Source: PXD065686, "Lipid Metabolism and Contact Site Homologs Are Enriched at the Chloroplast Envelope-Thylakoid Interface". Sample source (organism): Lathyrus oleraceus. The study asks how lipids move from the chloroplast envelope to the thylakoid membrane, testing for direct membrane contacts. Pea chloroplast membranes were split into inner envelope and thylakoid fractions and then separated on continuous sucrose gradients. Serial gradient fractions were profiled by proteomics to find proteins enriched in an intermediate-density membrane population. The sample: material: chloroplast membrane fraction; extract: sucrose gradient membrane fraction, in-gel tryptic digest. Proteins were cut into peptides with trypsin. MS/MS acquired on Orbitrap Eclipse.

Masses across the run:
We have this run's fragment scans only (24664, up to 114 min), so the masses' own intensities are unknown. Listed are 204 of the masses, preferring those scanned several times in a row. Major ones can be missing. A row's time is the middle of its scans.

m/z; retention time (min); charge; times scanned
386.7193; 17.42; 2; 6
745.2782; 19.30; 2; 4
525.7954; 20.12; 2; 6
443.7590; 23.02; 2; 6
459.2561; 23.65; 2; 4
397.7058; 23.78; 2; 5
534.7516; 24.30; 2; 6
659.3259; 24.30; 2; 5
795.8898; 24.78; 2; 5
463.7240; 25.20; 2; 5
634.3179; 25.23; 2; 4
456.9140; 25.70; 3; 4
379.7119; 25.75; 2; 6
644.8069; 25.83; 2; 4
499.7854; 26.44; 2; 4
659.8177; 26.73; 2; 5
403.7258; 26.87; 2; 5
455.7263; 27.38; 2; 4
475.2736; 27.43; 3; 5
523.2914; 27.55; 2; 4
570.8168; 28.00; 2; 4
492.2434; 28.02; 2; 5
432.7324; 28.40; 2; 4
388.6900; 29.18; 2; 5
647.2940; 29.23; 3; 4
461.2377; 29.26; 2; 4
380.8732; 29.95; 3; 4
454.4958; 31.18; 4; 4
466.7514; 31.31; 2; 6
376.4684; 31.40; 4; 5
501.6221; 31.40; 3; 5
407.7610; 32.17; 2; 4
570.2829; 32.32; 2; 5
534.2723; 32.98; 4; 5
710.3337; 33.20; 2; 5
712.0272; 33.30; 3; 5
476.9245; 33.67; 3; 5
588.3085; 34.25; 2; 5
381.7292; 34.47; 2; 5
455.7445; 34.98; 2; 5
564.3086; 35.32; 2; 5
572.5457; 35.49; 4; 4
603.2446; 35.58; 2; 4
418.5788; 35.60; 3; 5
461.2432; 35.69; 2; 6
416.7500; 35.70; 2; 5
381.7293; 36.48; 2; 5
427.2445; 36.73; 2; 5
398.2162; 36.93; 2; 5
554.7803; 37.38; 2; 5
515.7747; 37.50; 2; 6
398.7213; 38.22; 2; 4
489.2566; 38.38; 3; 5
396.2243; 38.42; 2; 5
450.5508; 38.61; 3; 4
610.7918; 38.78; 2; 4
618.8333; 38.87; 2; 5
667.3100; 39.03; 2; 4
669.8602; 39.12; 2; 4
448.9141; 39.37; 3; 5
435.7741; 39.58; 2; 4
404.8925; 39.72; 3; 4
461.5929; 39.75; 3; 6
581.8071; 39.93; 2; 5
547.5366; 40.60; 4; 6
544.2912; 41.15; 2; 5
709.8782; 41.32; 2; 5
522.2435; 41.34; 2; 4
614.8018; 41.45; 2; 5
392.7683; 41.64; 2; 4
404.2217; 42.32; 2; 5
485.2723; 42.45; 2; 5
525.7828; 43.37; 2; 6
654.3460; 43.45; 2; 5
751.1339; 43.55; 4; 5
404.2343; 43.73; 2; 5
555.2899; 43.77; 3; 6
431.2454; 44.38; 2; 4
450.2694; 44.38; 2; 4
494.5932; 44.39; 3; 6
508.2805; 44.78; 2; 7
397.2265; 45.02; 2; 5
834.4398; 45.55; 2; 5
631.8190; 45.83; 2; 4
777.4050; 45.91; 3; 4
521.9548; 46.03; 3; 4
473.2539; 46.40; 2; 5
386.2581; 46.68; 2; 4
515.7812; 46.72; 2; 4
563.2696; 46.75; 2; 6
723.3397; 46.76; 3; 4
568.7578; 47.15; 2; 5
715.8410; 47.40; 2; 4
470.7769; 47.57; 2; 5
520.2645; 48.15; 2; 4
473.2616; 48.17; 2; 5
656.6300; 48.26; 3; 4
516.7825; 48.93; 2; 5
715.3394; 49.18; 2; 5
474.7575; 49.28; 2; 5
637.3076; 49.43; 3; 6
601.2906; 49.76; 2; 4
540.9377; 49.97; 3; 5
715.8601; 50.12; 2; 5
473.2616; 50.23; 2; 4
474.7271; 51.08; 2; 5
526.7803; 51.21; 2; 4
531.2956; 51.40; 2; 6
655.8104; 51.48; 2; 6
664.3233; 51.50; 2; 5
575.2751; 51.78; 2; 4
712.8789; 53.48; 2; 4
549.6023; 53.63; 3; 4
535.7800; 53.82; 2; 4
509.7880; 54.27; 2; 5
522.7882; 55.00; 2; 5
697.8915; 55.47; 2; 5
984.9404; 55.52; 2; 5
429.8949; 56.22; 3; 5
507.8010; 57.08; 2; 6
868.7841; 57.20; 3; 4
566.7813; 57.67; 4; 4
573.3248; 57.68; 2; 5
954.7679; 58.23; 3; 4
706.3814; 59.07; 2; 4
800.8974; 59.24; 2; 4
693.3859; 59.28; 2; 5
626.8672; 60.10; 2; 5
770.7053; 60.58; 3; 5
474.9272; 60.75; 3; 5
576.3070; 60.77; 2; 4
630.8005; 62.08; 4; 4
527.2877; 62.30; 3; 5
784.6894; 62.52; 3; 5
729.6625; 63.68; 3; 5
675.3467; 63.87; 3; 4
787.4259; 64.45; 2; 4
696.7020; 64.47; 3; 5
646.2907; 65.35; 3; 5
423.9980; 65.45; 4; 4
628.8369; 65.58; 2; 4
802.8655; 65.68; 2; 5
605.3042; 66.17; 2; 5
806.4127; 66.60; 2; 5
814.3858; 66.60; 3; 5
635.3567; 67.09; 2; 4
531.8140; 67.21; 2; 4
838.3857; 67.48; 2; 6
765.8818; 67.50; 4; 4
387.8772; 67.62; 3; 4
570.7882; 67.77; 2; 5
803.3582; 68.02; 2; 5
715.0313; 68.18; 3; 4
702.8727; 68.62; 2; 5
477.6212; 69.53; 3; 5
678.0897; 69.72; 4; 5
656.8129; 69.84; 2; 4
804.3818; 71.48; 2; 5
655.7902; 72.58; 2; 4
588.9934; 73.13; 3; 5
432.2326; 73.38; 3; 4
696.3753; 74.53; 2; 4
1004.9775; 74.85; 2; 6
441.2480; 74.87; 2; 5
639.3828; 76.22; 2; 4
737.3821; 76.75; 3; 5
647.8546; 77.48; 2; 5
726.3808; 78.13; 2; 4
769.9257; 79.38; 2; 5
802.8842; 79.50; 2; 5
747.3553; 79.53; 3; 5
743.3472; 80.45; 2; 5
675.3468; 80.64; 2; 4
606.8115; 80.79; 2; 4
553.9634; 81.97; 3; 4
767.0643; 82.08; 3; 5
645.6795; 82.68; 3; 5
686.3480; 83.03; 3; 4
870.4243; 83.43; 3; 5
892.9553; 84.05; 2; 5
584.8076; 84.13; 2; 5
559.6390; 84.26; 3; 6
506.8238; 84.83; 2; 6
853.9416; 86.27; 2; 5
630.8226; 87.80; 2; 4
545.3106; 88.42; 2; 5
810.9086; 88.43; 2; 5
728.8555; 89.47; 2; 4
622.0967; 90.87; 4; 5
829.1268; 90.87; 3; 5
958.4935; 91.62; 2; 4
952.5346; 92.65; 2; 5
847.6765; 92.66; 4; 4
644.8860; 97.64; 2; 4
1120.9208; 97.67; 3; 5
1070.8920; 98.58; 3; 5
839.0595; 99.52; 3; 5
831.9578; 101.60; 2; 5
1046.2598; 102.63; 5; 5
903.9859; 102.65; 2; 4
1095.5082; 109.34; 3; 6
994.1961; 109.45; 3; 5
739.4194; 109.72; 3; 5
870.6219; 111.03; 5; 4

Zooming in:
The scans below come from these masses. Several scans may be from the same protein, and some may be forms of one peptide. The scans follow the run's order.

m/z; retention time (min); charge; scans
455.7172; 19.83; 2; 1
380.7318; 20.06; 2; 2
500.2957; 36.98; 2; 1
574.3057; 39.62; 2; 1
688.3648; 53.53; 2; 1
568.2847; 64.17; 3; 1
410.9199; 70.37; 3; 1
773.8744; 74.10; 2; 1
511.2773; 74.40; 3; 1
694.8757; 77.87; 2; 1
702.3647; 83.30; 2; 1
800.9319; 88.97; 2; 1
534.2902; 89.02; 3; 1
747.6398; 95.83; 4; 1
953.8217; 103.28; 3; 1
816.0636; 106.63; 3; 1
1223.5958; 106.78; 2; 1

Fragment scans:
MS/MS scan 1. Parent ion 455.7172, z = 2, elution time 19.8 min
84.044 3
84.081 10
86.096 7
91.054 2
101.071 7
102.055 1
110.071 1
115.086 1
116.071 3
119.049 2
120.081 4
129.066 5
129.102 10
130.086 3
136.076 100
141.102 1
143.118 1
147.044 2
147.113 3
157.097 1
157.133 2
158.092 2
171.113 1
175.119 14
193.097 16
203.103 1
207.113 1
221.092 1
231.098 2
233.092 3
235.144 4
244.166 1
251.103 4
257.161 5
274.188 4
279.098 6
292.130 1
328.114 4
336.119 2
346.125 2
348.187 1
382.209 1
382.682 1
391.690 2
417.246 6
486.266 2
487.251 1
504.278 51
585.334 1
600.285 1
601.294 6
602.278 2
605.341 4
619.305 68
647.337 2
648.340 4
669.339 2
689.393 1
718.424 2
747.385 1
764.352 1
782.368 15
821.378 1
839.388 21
Possible identities: no confident match

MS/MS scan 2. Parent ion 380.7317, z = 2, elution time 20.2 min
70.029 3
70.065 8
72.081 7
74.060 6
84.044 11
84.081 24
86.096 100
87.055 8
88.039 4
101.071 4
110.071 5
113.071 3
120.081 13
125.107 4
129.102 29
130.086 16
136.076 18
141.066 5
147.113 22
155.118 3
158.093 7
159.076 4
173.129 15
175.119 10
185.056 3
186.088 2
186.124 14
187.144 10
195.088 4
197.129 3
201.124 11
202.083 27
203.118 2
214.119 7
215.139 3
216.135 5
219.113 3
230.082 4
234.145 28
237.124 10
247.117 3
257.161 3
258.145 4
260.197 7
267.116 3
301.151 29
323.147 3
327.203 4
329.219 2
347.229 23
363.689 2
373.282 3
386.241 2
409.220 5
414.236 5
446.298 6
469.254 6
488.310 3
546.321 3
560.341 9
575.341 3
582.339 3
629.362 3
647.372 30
Possible identities: {"LSNVLSK": 0.90}
Ion assignments:
ion	m/z
y1	147.11
y2	234.15
y3	347.23
y4	446.30
y5	560.34
y6	647.37
b2	201.12
b4	414.24
y1-H2O	129.10
y1-NH3	130.09
y2-H2O	216.14
y3-H2O	329.22
y4-NH3++	215.14
y6-H2O	629.36
a2	173.13
a4	386.24
int. NV-CO	186.12
int. SN	202.08
int. NV	214.12
int. SNV	301.15
int. NVL	327.20
V immonium	72.08
K-NH3 immonium	84.08
L/I immonium	86.10
N immonium	87.06

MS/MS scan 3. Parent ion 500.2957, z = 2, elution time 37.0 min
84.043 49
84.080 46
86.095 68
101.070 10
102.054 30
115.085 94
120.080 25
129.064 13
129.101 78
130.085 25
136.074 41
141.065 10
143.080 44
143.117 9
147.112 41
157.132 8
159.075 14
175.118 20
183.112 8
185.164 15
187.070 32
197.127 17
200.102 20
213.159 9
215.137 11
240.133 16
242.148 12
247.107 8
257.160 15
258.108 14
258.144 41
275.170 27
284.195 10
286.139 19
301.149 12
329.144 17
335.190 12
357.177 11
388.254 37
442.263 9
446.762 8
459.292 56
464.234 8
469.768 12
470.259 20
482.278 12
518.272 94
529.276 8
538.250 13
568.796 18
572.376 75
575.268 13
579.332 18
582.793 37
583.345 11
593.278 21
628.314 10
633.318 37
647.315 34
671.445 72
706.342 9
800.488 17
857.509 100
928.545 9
Possible identities: {"AAGEVLALQK": 0.99}
Ion assignments:
ion	m/z
y1	147.11
y2	275.17
y3	388.25
y4	459.29
y5	572.38
y6	671.45
y7	800.49
y8	857.51
y9	928.55
b2	143.08
b3	200.10
b4	329.14
y1-H2O	129.10
y1-NH3	130.09
y2-H2O	257.16
y2-NH3	258.14
y4-NH3	442.26
a2	115.09
a4	301.15
int. AG	129.06
int. GE-CO	159.08
int. VL-CO	185.16
int. GE	187.07
int. VL	213.16
int. LQ	242.15
int. AGE	258.11
int. VLA	284.20
int. GEV	286.14
int. AGEV	357.18
E-H2O immonium	84.04
K-NH3 immonium	84.08
L/I immonium	86.10
Q immonium	101.07
E immonium	102.05

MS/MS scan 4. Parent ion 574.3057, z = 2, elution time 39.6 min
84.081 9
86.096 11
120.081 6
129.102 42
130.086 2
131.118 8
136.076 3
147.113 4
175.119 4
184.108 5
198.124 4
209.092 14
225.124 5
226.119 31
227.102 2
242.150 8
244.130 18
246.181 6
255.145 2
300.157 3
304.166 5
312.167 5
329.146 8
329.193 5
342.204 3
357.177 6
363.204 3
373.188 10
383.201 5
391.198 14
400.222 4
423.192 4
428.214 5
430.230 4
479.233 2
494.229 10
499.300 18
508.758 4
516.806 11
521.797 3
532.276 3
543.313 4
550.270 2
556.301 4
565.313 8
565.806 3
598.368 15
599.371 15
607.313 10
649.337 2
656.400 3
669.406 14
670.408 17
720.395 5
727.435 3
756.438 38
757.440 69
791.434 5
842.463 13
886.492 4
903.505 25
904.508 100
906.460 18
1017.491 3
Possible identities: {"LQDALIAM(ox)EK": 0.90}
Ion assignments:
ion	m/z
y1	147.11
y3	423.19
y4	494.23
y5	607.31
y6	720.40
y7	791.43
y8	906.46
b2	242.15
b3	357.18
b4	428.21
y1-H2O	129.10
y1-NH3	130.09
y4-CH4SO	430.23
y5-CH4SO	543.31
y6-CH4SO	656.40
y7-CH4SO	727.44
y8-CH4SO	842.46
y9-NH3	1017.49
y9-H2O++	508.76
b2-NH3	225.12
a4	400.22
K-NH3 immonium	84.08
L/I immonium	86.10
Apparently also in the isolation window: DKFSAVGLGPR (2+, m/z 573.82): y1 175.12, b2 244.13, y3 329.19, b3 391.20, y5 499.30, y6 598.37, y7 669.41, y8 756.44, y9 903.51

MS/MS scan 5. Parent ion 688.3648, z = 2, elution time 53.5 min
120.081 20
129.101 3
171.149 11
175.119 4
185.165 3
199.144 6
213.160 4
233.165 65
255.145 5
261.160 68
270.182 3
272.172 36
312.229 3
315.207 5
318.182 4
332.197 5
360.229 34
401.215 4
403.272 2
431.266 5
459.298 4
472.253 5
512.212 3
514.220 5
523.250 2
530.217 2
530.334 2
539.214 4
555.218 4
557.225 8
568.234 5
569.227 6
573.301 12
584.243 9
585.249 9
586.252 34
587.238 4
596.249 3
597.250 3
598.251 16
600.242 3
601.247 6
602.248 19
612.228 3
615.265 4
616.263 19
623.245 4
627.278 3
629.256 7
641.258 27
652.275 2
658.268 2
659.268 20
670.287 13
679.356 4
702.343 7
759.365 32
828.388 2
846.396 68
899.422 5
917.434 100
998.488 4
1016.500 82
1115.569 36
Possible identities: {"FLVVASGETAEPR": 0.99}
Ion assignments:
ion	m/z
y1	175.12
y2	272.17
y3	401.22
y4	472.25
y5	573.30
y6	702.34
y7	759.37
y8	846.40
y9	917.43
y10	1016.50
y11	1115.57
b2	261.16
b3	360.23
b4	459.30
b5	530.33
y2-NH3	255.15
y8-H2O	828.39
y9-H2O	899.42
y10-H2O	998.49
a2	233.17
precursor-H2O++	679.36
int. VV-CO	171.15
int. LV-CO	185.17
int. VV	199.14
int. LV	213.16
int. VVA	270.18
int. LVV	312.23
F immonium	120.08

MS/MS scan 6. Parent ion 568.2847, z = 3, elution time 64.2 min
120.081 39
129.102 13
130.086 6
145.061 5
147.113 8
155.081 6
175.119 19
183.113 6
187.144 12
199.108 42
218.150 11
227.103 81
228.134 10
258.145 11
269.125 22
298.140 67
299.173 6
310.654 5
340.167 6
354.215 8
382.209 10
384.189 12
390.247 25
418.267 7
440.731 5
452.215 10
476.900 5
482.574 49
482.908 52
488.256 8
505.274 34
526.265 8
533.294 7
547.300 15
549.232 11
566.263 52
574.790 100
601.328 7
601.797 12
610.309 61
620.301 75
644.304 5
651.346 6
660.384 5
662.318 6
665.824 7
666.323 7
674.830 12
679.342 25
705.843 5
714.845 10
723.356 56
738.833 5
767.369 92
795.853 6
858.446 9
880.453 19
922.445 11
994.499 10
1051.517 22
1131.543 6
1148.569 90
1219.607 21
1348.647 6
Possible identities: {"SGLPEAPGNLFDDSKR": 0.99}
Ion assignments:
ion	m/z
y1	175.12
y3	390.25
y4	505.27
y5	620.30
y5++	310.65
y6	767.37
y6++	384.19
y7	880.45
y7++	440.73
y8	994.50
y9	1051.52
y9++	526.27
y10	1148.57
y10++	574.79
y11	1219.61
y11++	610.31
y12	1348.65
y12++	674.83
y13++	723.36
y13+++	482.57
b2	145.06
b3	258.15
y10-NH3	1131.54
y11-NH3++	601.80
y12-H2O++	665.82
y13-NH3++	714.85
int. PG	155.08
int. PE-CO	199.11
int. PE	227.10
int. NL	228.13
int. PGN	269.13
int. PEA	298.14
int. PGNL	382.21
int. PEAPG	452.22
int. PGNLFD	644.30
F immonium	120.08
y13+++ isotope	482.91
y12-H2O++ isotope	666.32

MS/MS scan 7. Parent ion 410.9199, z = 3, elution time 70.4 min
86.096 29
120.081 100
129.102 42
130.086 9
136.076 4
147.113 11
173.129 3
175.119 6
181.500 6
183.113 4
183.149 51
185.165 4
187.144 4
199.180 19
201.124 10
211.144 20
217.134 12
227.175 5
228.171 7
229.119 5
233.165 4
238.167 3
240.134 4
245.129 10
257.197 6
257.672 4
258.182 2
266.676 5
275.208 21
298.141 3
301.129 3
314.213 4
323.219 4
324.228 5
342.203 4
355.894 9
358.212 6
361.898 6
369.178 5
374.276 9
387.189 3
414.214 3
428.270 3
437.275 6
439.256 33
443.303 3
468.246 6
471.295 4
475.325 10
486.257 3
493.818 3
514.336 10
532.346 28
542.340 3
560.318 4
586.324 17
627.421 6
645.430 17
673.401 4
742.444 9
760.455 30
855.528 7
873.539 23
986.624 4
Possible identities: {"FPIIDLGTVKK": 0.99}
Ion assignments:
ion	m/z
y1	147.11
y2	275.21
y3	374.28
y4	475.33
y4++	238.17
y5	532.35
y5++	266.68
y6	645.43
y6++	323.22
y7	760.46
y8	873.54
y8++	437.28
y9	986.62
y9++	493.82
y10++	542.34
y10+++	361.90
b2	245.13
b3	358.21
b4	471.30
b5	586.32
y1-H2O	129.10
y1-NH3	130.09
y2-H2O	257.20
y2-NH3	258.18
y5-H2O	514.34
y5-H2O++	257.67
y6-H2O	627.42
y6-H2O++	314.21
y7-H2O	742.44
y8-H2O	855.53
y8-H2O++	428.27
a2	217.13
a4	443.30
int. TV-CO	173.13
int. TV-H2O	183.11
int. PI-CO	183.15
int. II-CO	199.18
int. TV	201.12
int. PI	211.14
int. II	227.18
int. VK	228.17
int. ID	229.12
int. PII	324.23
int. IID	342.20
int. DLGT	387.19
int. PIID	439.26
L/I immonium	86.10
F immonium	120.08

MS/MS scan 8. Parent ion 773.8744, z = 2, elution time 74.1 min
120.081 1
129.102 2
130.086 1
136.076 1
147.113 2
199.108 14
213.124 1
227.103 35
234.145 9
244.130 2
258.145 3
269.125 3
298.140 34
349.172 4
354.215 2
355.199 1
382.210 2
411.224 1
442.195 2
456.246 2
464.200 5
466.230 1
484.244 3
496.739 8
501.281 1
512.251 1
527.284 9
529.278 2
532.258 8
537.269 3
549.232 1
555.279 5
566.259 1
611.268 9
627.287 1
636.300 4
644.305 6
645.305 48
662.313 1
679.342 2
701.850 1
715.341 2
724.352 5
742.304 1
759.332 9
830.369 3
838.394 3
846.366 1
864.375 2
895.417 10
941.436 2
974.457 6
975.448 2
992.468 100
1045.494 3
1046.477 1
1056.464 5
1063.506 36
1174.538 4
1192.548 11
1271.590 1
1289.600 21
Relative to scan 6, the neutral mass is about 156.10 Da lighter. Recurring here: that scan's b3. Moved by the same mass: scan 6's y3 to 234.15 (y2 here), y4 to 349.17 (y3 here), y5 to 464.20 (y4 here), y6 to 611.27 (y5 here), y7 to 724.35 (y6 here).
Possible identities: {"SGLPEAPGNLFDDSK": 0.99}
Ion assignments:
ion	m/z
y1	147.11
y2	234.15
y3	349.17
y4	464.20
y5	611.27
y6	724.35
y7	838.39
y8	895.42
y9	992.47
y9++	496.74
y10	1063.51
y10++	532.26
y11	1192.55
y12	1289.60
y12++	645.31
y13++	701.85
b3	258.15
b4	355.20
b5	484.24
b6	555.28
y1-H2O	129.10
y1-NH3	130.09
y9-H2O	974.46
y9-NH3	975.45
y10-H2O	1045.49
y10-NH3	1046.48
y11-H2O	1174.54
y12-H2O	1271.59
y12-H2O++	636.30
b5-H2O	466.23
b6-H2O	537.27
a5	456.25
a6	527.28
int. PE-CO	199.11
int. PE	227.10
int. PGN	269.13
int. PEA	298.14
int. PGNL	382.21
int. LPEA	411.22
int. PGNLF	529.28
int. PEAPGN	566.26
int. PGNLFD	644.31
F immonium	120.08

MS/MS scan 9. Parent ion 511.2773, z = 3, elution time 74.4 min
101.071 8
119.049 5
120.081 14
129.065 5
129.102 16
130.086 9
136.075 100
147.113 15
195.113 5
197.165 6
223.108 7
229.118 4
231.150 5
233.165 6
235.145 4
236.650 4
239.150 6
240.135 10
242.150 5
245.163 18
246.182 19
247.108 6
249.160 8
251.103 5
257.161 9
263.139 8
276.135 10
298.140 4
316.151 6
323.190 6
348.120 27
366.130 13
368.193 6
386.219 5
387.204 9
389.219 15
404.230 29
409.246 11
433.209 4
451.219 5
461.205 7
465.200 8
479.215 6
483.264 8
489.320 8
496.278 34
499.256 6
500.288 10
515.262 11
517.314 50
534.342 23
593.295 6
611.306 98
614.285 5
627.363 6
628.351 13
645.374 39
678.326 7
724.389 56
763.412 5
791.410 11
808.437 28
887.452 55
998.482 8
Possible identities: {"KQFIQYLDSYVK": 0.99}
Ion assignments:
ion	m/z
y1	147.11
y2	246.18
y3	409.25
y4	496.28
y5	611.31
y6	724.39
y7	887.45
b2	257.16
b3	404.23
b4	517.31
b5	645.37
b5++	323.19
b6	808.44
y1-H2O	129.10
y1-NH3	130.09
y5-H2O	593.30
y8-NH3	998.48
y8-H2O++	499.26
b2-H2O	239.15
b2-NH3	240.14
b2-H2O++	120.08
b3-H2O	386.22
b3-NH3	387.20
b4-NH3	500.29
b5-H2O	627.36
b5-NH3	628.35
b6-NH3	791.41
a4	489.32
int. SY-CO	223.11
int. LD	229.12
int. YV-CO	235.15
int. IQ	242.15
int. SY	251.10
int. YV	263.14
int. QF	276.14
int. LDS-H2O	298.14
int. LDS	316.15
int. DSY-H2O	348.12
int. DSY	366.13
int. QFI	389.22
int. DSYV	465.20
int. YLDS	479.22
Q immonium	101.07
Y immonium	136.08

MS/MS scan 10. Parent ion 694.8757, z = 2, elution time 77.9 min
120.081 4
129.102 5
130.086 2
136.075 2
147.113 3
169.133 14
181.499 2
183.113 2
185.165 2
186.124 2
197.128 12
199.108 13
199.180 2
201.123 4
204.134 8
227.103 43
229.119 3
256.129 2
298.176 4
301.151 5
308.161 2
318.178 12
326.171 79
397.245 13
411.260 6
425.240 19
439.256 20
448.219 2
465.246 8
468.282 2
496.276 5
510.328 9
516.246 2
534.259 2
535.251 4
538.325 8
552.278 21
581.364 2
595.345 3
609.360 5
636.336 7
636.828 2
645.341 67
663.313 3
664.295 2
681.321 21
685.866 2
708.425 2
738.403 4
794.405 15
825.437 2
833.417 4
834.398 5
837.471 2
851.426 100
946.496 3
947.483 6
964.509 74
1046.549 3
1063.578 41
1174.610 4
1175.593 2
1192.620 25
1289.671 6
Possible identities: {"VPEVLGLESFNGK": 0.99}
Ion assignments:
ion	m/z
y1	147.11
y2	204.13
y3	318.18
y4	465.25
y5	552.28
y6	681.32
y7	794.41
y8	851.43
y9	964.51
y10	1063.58
y11	1192.62
y12	1289.67
y12++	645.34
b2	197.13
b3	326.17
b4	425.24
b5	538.33
b6	595.35
b7	708.43
b8	837.47
y1-H2O	129.10
y1-NH3	130.09
y2-H2O	186.12
y3-NH3	301.15
y4-NH3	448.22
y5-NH3	535.25
y6-H2O	663.31
y6-NH3	664.30
y8-H2O	833.42
y8-NH3	834.40
y9-H2O	946.50
y9-NH3	947.48
y10-NH3	1046.55
y11-H2O	1174.61
y11-NH3	1175.59
y12-H2O++	636.34
y12-NH3++	636.83
b3-H2O	308.16
a2	169.13
a3	298.18
a4	397.25
a5	510.33
precursor-H2O++	685.87
int. PE-CO	199.11
int. EV-CO	201.12
int. PE	227.10
int. EV	229.12
int. PEVL	439.26
int. PEVLG	496.28
int. PEVLGL	609.36
F immonium	120.08

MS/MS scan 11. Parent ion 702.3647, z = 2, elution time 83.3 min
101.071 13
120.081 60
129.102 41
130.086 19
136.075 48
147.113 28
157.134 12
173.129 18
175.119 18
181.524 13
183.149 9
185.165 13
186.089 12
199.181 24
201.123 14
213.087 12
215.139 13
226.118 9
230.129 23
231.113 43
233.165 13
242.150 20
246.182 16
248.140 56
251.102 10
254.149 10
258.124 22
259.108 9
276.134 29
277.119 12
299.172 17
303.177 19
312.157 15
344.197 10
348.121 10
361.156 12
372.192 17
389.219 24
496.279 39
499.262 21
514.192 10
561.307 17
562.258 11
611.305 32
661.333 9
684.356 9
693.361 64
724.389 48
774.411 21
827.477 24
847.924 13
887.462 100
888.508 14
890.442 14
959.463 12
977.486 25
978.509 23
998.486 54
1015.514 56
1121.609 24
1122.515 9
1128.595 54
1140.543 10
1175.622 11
Against scan 9, this peptide measures about 128.10 Da lighter. Shared peaks include scan 9's y1, y2, y4, y5 and y6. Moved by the same mass: that scan's b3 to 276.13 (b2 here), b4 to 389.22 (b3 here).
Possible identities: {"QFIQYLDSYVK": 0.99}
Ion assignments:
ion	m/z
y1	147.11
y2	246.18
y4	496.28
y5	611.31
y6	724.39
y8	1015.51
y9	1128.60
b2	276.13
b3	389.22
y1-H2O	129.10
y1-NH3	130.09
y8-NH3	998.49
b2-H2O	258.12
b2-NH3	259.11
b3-NH3	372.19
b4-H2O	499.26
b7-H2O	890.44
b9-H2O	1140.54
a1	101.07
a2	248.14
precursor-H2O++	693.36
int. IQ	242.15
int. SY	251.10
F immonium	120.08
Y immonium	136.08
Apparently also in the isolation window: QGLLC(cam)GADGLPHLIVSGDQR (3+, m/z 702.70): y1 175.12, b2 186.09, b3 299.17, y2 303.18, y5 562.26, y7 774.41, y10 1121.61

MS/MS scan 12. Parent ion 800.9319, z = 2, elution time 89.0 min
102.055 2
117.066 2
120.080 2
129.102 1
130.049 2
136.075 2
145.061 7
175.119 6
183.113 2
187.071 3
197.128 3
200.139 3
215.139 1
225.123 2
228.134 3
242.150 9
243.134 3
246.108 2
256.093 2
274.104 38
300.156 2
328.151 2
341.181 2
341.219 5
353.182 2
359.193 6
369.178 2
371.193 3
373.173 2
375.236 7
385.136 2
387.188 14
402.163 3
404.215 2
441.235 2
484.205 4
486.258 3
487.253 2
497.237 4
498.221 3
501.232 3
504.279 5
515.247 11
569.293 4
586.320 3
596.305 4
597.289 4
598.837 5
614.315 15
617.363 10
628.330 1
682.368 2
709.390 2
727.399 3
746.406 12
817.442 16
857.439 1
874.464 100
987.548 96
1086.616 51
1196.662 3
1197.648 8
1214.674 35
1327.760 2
Possible identities: {"SGEIQVLGAEIESIR": 0.99}
Ion assignments:
ion	m/z
y1	175.12
y3	375.24
y4	504.28
y5	617.36
y6	746.41
y7	817.44
y8	874.46
y9	987.55
y10	1086.62
y11	1214.67
y12	1327.76
b2	145.06
b3	274.10
b4	387.19
b5	515.25
b6	614.32
b7	727.40
y4-NH3	487.25
y8-NH3	857.44
y11-H2O	1196.66
y11-NH3	1197.65
y11-H2O++	598.84
b3-H2O	256.09
b4-H2O	369.18
b5-H2O	497.24
b5-NH3	498.22
b6-H2O	596.31
b6-NH3	597.29
b7-H2O	709.39
a2	117.07
a3	246.11
a4	359.19
a6	586.32
int. GE	187.07
int. QV-CO	200.14
int. EI-CO	215.14
int. EI-H2O	225.12
int. QV	228.13
int. IQ	242.15
int. EI	243.13
int. GEI	300.16
int. IQV	341.22
int. EIQ-H2O	353.18
int. EIQ	371.19
E immonium	102.06

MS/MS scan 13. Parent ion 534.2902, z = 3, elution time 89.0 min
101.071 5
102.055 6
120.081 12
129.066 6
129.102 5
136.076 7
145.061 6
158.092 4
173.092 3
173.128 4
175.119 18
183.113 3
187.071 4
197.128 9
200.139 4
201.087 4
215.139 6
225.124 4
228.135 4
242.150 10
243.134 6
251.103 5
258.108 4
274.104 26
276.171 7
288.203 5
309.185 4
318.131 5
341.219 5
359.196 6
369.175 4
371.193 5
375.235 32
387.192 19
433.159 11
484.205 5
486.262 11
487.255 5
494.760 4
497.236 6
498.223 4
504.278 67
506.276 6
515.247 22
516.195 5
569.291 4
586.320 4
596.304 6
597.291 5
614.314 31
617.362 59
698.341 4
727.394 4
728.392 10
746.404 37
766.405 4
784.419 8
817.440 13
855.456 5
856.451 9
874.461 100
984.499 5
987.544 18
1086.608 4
Same neutral mass as scan 12, in a different charge state and at about the same time. Recurring here: that scan's y3, y4, y5, y6, y7, y8, y9 and y10.
Possible identities: {"SGEIQVLGAEIESIR": 0.99}
Ion assignments:
ion	m/z
y1	175.12
y2	288.20
y3	375.24
y4	504.28
y5	617.36
y5++	309.19
y6	746.40
y7	817.44
y8	874.46
y9	987.54
y10	1086.61
b2	145.06
b3	274.10
b4	387.19
b5	515.25
b6	614.31
b7	727.39
b8	784.42
b9	855.46
b10	984.50
y1-NH3	158.09
y4-H2O	486.26
y4-NH3	487.26
y6-H2O	728.39
y8-H2O	856.45
b4-H2O	369.18
b5-H2O	497.24
b5-NH3	498.22
b6-H2O	596.30
b6-NH3	597.29
b8-H2O	766.41
a6	586.32
int. GA	129.07
int. AE-CO	173.09
int. GE	187.07
int. QV-CO	200.14
int. AE	201.09
int. EI-CO	215.14
int. EI-H2O	225.12
int. QV	228.14
int. IQ	242.15
int. EI	243.13
int. GAE	258.11
int. IQV	341.22
int. EIQ	371.19
Q immonium	101.07
E immonium	102.06

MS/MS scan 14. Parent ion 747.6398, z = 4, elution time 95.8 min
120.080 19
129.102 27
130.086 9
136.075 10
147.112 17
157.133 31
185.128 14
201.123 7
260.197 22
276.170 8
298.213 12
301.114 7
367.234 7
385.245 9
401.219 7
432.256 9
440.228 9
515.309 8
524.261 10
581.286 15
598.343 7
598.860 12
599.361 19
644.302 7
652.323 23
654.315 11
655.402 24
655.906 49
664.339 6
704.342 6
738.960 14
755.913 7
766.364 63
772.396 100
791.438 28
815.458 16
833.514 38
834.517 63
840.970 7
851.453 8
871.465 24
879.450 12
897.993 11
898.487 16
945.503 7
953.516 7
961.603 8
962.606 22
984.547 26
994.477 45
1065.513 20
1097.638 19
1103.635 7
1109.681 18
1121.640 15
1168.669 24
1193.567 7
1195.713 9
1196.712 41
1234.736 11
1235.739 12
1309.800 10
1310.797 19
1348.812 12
Possible identities: {"RGFYGANLDAQNVANDIALLVPQDERK": 0.99}
Ion assignments:
ion	m/z
y1	147.11
y3	432.26
y6	772.40
y7	871.47
y8	984.55
y9	1097.64
y10	1168.67
y13++	755.91
y14++	791.44
y15++	840.97
y16++	897.99
b4	524.26
b5	581.29
b6	652.32
b7	766.36
b8	879.45
b8++	440.23
b9	994.48
b10	1065.51
b11	1193.57
b12++	654.32
y1-H2O	129.10
y1-NH3	130.09
y17-NH3++	953.52
a8	851.45
int. IA-CO	157.13
int. IA	185.13
int. IAL	298.21
int. AND	301.11
F immonium	120.08
Y immonium	136.08
y16++ isotope	898.49

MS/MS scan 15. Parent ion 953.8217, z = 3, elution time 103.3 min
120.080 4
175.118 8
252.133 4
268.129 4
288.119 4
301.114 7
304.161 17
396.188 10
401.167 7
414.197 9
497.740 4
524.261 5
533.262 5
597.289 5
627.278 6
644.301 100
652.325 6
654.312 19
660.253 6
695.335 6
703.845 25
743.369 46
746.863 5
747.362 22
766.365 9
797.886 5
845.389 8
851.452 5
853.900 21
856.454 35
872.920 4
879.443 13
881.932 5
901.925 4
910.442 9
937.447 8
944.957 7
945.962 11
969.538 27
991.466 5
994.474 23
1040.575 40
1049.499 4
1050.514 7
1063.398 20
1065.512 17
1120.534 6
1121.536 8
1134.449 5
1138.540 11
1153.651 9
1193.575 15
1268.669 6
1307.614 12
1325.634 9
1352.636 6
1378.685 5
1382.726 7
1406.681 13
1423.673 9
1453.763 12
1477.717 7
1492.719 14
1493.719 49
Against scan 14, this peptide measures about 128.09 Da lighter. Recurring here: scan 14's b4, b6, b7, b8, b9, b10, b11 and b12++. Shifted by that mass: scan 14's y3 to 304.16 (y2 here), y6 to 644.30 (y5 here), y7 to 743.37 (y6 here), y8 to 856.45 (y7 here), y9 to 969.54 (y8 here).
Possible identities: {"RGFYGANLDAQNVANDIALLVPQDER": 0.99}
Ion assignments:
ion	m/z
y1	175.12
y2	304.16
y5	644.30
y6	743.37
y7	856.45
y8	969.54
y9	1040.58
y10	1153.65
y11	1268.67
y12	1382.73
y13	1453.76
b4	524.26
b6	652.33
b7	766.37
b8	879.44
b9	994.47
b9++	497.74
b10	1065.51
b10++	533.26
b11	1193.58
b11++	597.29
b12	1307.61
b12++	654.31
b13	1406.68
b13++	703.85
b14	1477.72
b16++	853.90
b17++	910.44
b18++	945.96
y5-NH3	627.28
b13-NH3++	695.34
b16-NH3++	845.39
b17-NH3++	901.93
b18-NH3++	937.45
a8	851.45
a13	1378.69
int. AND	301.11
int. ANLD	414.20
F immonium	120.08

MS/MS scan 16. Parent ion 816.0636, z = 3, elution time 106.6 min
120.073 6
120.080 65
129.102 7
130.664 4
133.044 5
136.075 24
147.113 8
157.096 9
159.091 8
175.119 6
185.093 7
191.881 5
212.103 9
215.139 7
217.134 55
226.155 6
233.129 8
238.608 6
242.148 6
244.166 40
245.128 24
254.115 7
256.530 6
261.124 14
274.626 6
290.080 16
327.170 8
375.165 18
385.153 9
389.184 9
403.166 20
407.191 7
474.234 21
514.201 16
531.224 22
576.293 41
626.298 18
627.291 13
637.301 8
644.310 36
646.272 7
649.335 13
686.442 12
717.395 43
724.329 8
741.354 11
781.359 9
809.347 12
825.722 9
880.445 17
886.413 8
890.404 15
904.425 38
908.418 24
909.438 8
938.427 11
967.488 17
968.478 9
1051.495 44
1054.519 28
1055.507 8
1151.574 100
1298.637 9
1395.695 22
Possible identities: {"QIC(cam)ELPYFPFPSSYPNYVPK": 0.99}
Ion assignments:
ion	m/z
y1	147.11
y2	244.17
y6	717.40
y7	880.45
y8	967.49
y9	1054.52
y10	1151.57
y10++	576.29
y11	1298.64
y12	1395.70
b2	242.15
b4	531.22
b5	644.31
b6	741.35
b7	904.43
b8	1051.50
y1-H2O	129.10
y2-H2O	226.16
b3-NH3	385.15
b4-NH3	514.20
b5-H2O	626.30
b6-NH3	724.33
b7-H2O	886.41
int. PS-CO	157.10
int. PS	185.09
int. PN	212.10
int. FP-CO	217.13
int. PY-CO	233.13
int. FP	245.13
int. PY	261.12
int. C(cam)E	290.08
int. YPN	375.17
int. IC(cam)E	403.17
int. PNYV	474.23
F immonium	120.08
C(cam) immonium	133.04
Y immonium	136.08

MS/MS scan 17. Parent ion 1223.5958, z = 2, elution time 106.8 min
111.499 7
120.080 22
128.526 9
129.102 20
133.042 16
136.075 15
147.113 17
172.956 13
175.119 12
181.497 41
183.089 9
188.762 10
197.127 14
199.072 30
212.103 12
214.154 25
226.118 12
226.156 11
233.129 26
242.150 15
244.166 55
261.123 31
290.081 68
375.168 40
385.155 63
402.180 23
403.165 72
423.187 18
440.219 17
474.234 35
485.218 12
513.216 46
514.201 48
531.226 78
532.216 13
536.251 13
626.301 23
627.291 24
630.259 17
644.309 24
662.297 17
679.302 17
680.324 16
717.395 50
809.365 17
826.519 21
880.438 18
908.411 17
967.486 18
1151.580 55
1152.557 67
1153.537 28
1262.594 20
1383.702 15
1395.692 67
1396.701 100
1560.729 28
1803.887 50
Same neutral mass as scan 16, at another charge and at about the same time. Recurring here: that scan's b4, b5, y1, y2, y6, y8, y10 and y12.
Possible identities: {"QIC(cam)ELPYFPFPSSYPNYVPK": 0.99}
Ion assignments:
ion	m/z
y1	147.11
y2	244.17
y6	717.40
y8	967.49
y10	1151.58
y12	1395.69
b2	242.15
b3	402.18
b4	531.23
b5	644.31
y1-H2O	129.10
y2-H2O	226.16
b3-NH3	385.16
b4-H2O	513.22
b4-NH3	514.20
b5-H2O	626.30
a2	214.15
int. YPN	375.17
int. IC(cam)E	403.17
int. PNYV	474.23
F immonium	120.08
C(cam) immonium	133.04
Y immonium	136.08
y12 isotope	1396.70

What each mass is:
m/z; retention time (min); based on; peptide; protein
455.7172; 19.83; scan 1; unknown; -
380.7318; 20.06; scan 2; LSNVLSK; ADP,ATP carrier protein (A0A9D4W1I7)
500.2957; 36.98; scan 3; AAGEVLALQK; Glucose-6-phosphate isomerase (A0A9D5BAR9)
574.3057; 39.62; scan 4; LQDALIAM(ox)EK; Glucose-6-phosphate isomerase (A0A9D5BAR9)
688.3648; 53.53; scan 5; FLVVASGETAEPR; indole-3-pyruvate monooxygenase (A0A9D5AZU3)
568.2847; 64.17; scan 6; SGLPEAPGNLFDDSKR; Uncharacterized protein (A0A9D5AH90)
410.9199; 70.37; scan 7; FPIIDLGTVKK; indole-3-pyruvate monooxygenase (A0A9D5AZU3)
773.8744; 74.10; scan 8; SGLPEAPGNLFDDSK; Uncharacterized protein (A0A9D5AH90)
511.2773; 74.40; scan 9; KQFIQYLDSYVK; indole-3-pyruvate monooxygenase (A0A9D5AZU3)
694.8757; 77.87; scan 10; VPEVLGLESFNGK; indole-3-pyruvate monooxygenase (A0A9D5AZU3)
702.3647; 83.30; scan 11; QFIQYLDSYVK; indole-3-pyruvate monooxygenase (A0A9D5AZU3)
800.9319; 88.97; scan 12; SGEIQVLGAEIESIR; indole-3-pyruvate monooxygenase (A0A9D5AZU3)
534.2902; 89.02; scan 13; SGEIQVLGAEIESIR; indole-3-pyruvate monooxygenase (A0A9D5AZU3)
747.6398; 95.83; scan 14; RGFYGANLDAQNVANDIALLVPQDERK; indole-3-pyruvate monooxygenase (A0A9D5AZU3)
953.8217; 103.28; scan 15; RGFYGANLDAQNVANDIALLVPQDER; indole-3-pyruvate monooxygenase (A0A9D5AZU3)
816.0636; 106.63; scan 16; QIC(cam)ELPYFPFPSSYPNYVPK; indole-3-pyruvate monooxygenase (A0A9D5AZU3)
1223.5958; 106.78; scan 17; QIC(cam)ELPYFPFPSSYPNYVPK; indole-3-pyruvate monooxygenase (A0A9D5AZU3)

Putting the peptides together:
- Scans 3 and 4: 2 peptides of Glucose-6-phosphate isomerase (KIW84_022096, A0A9D5BAR9). These scans cover residues 114-123 and 531-540 of its 616 residues.
- Scans 5, 7, 9, 10, 11, 12, 13, 14, 15, 16 and 17: 9 peptides of indole-3-pyruvate monooxygenase (KIW84_031067, A0A9D5AZU3). These scans cover residues 69-100, 143-168, 277-287, 290-304 and 370-396 of its 396 residues.
- Scans 6 and 8: 2 peptides of Uncharacterized protein (KIW84_053784, A0A9D5AH90). These scans cover residues 168-183 of its 232 residues.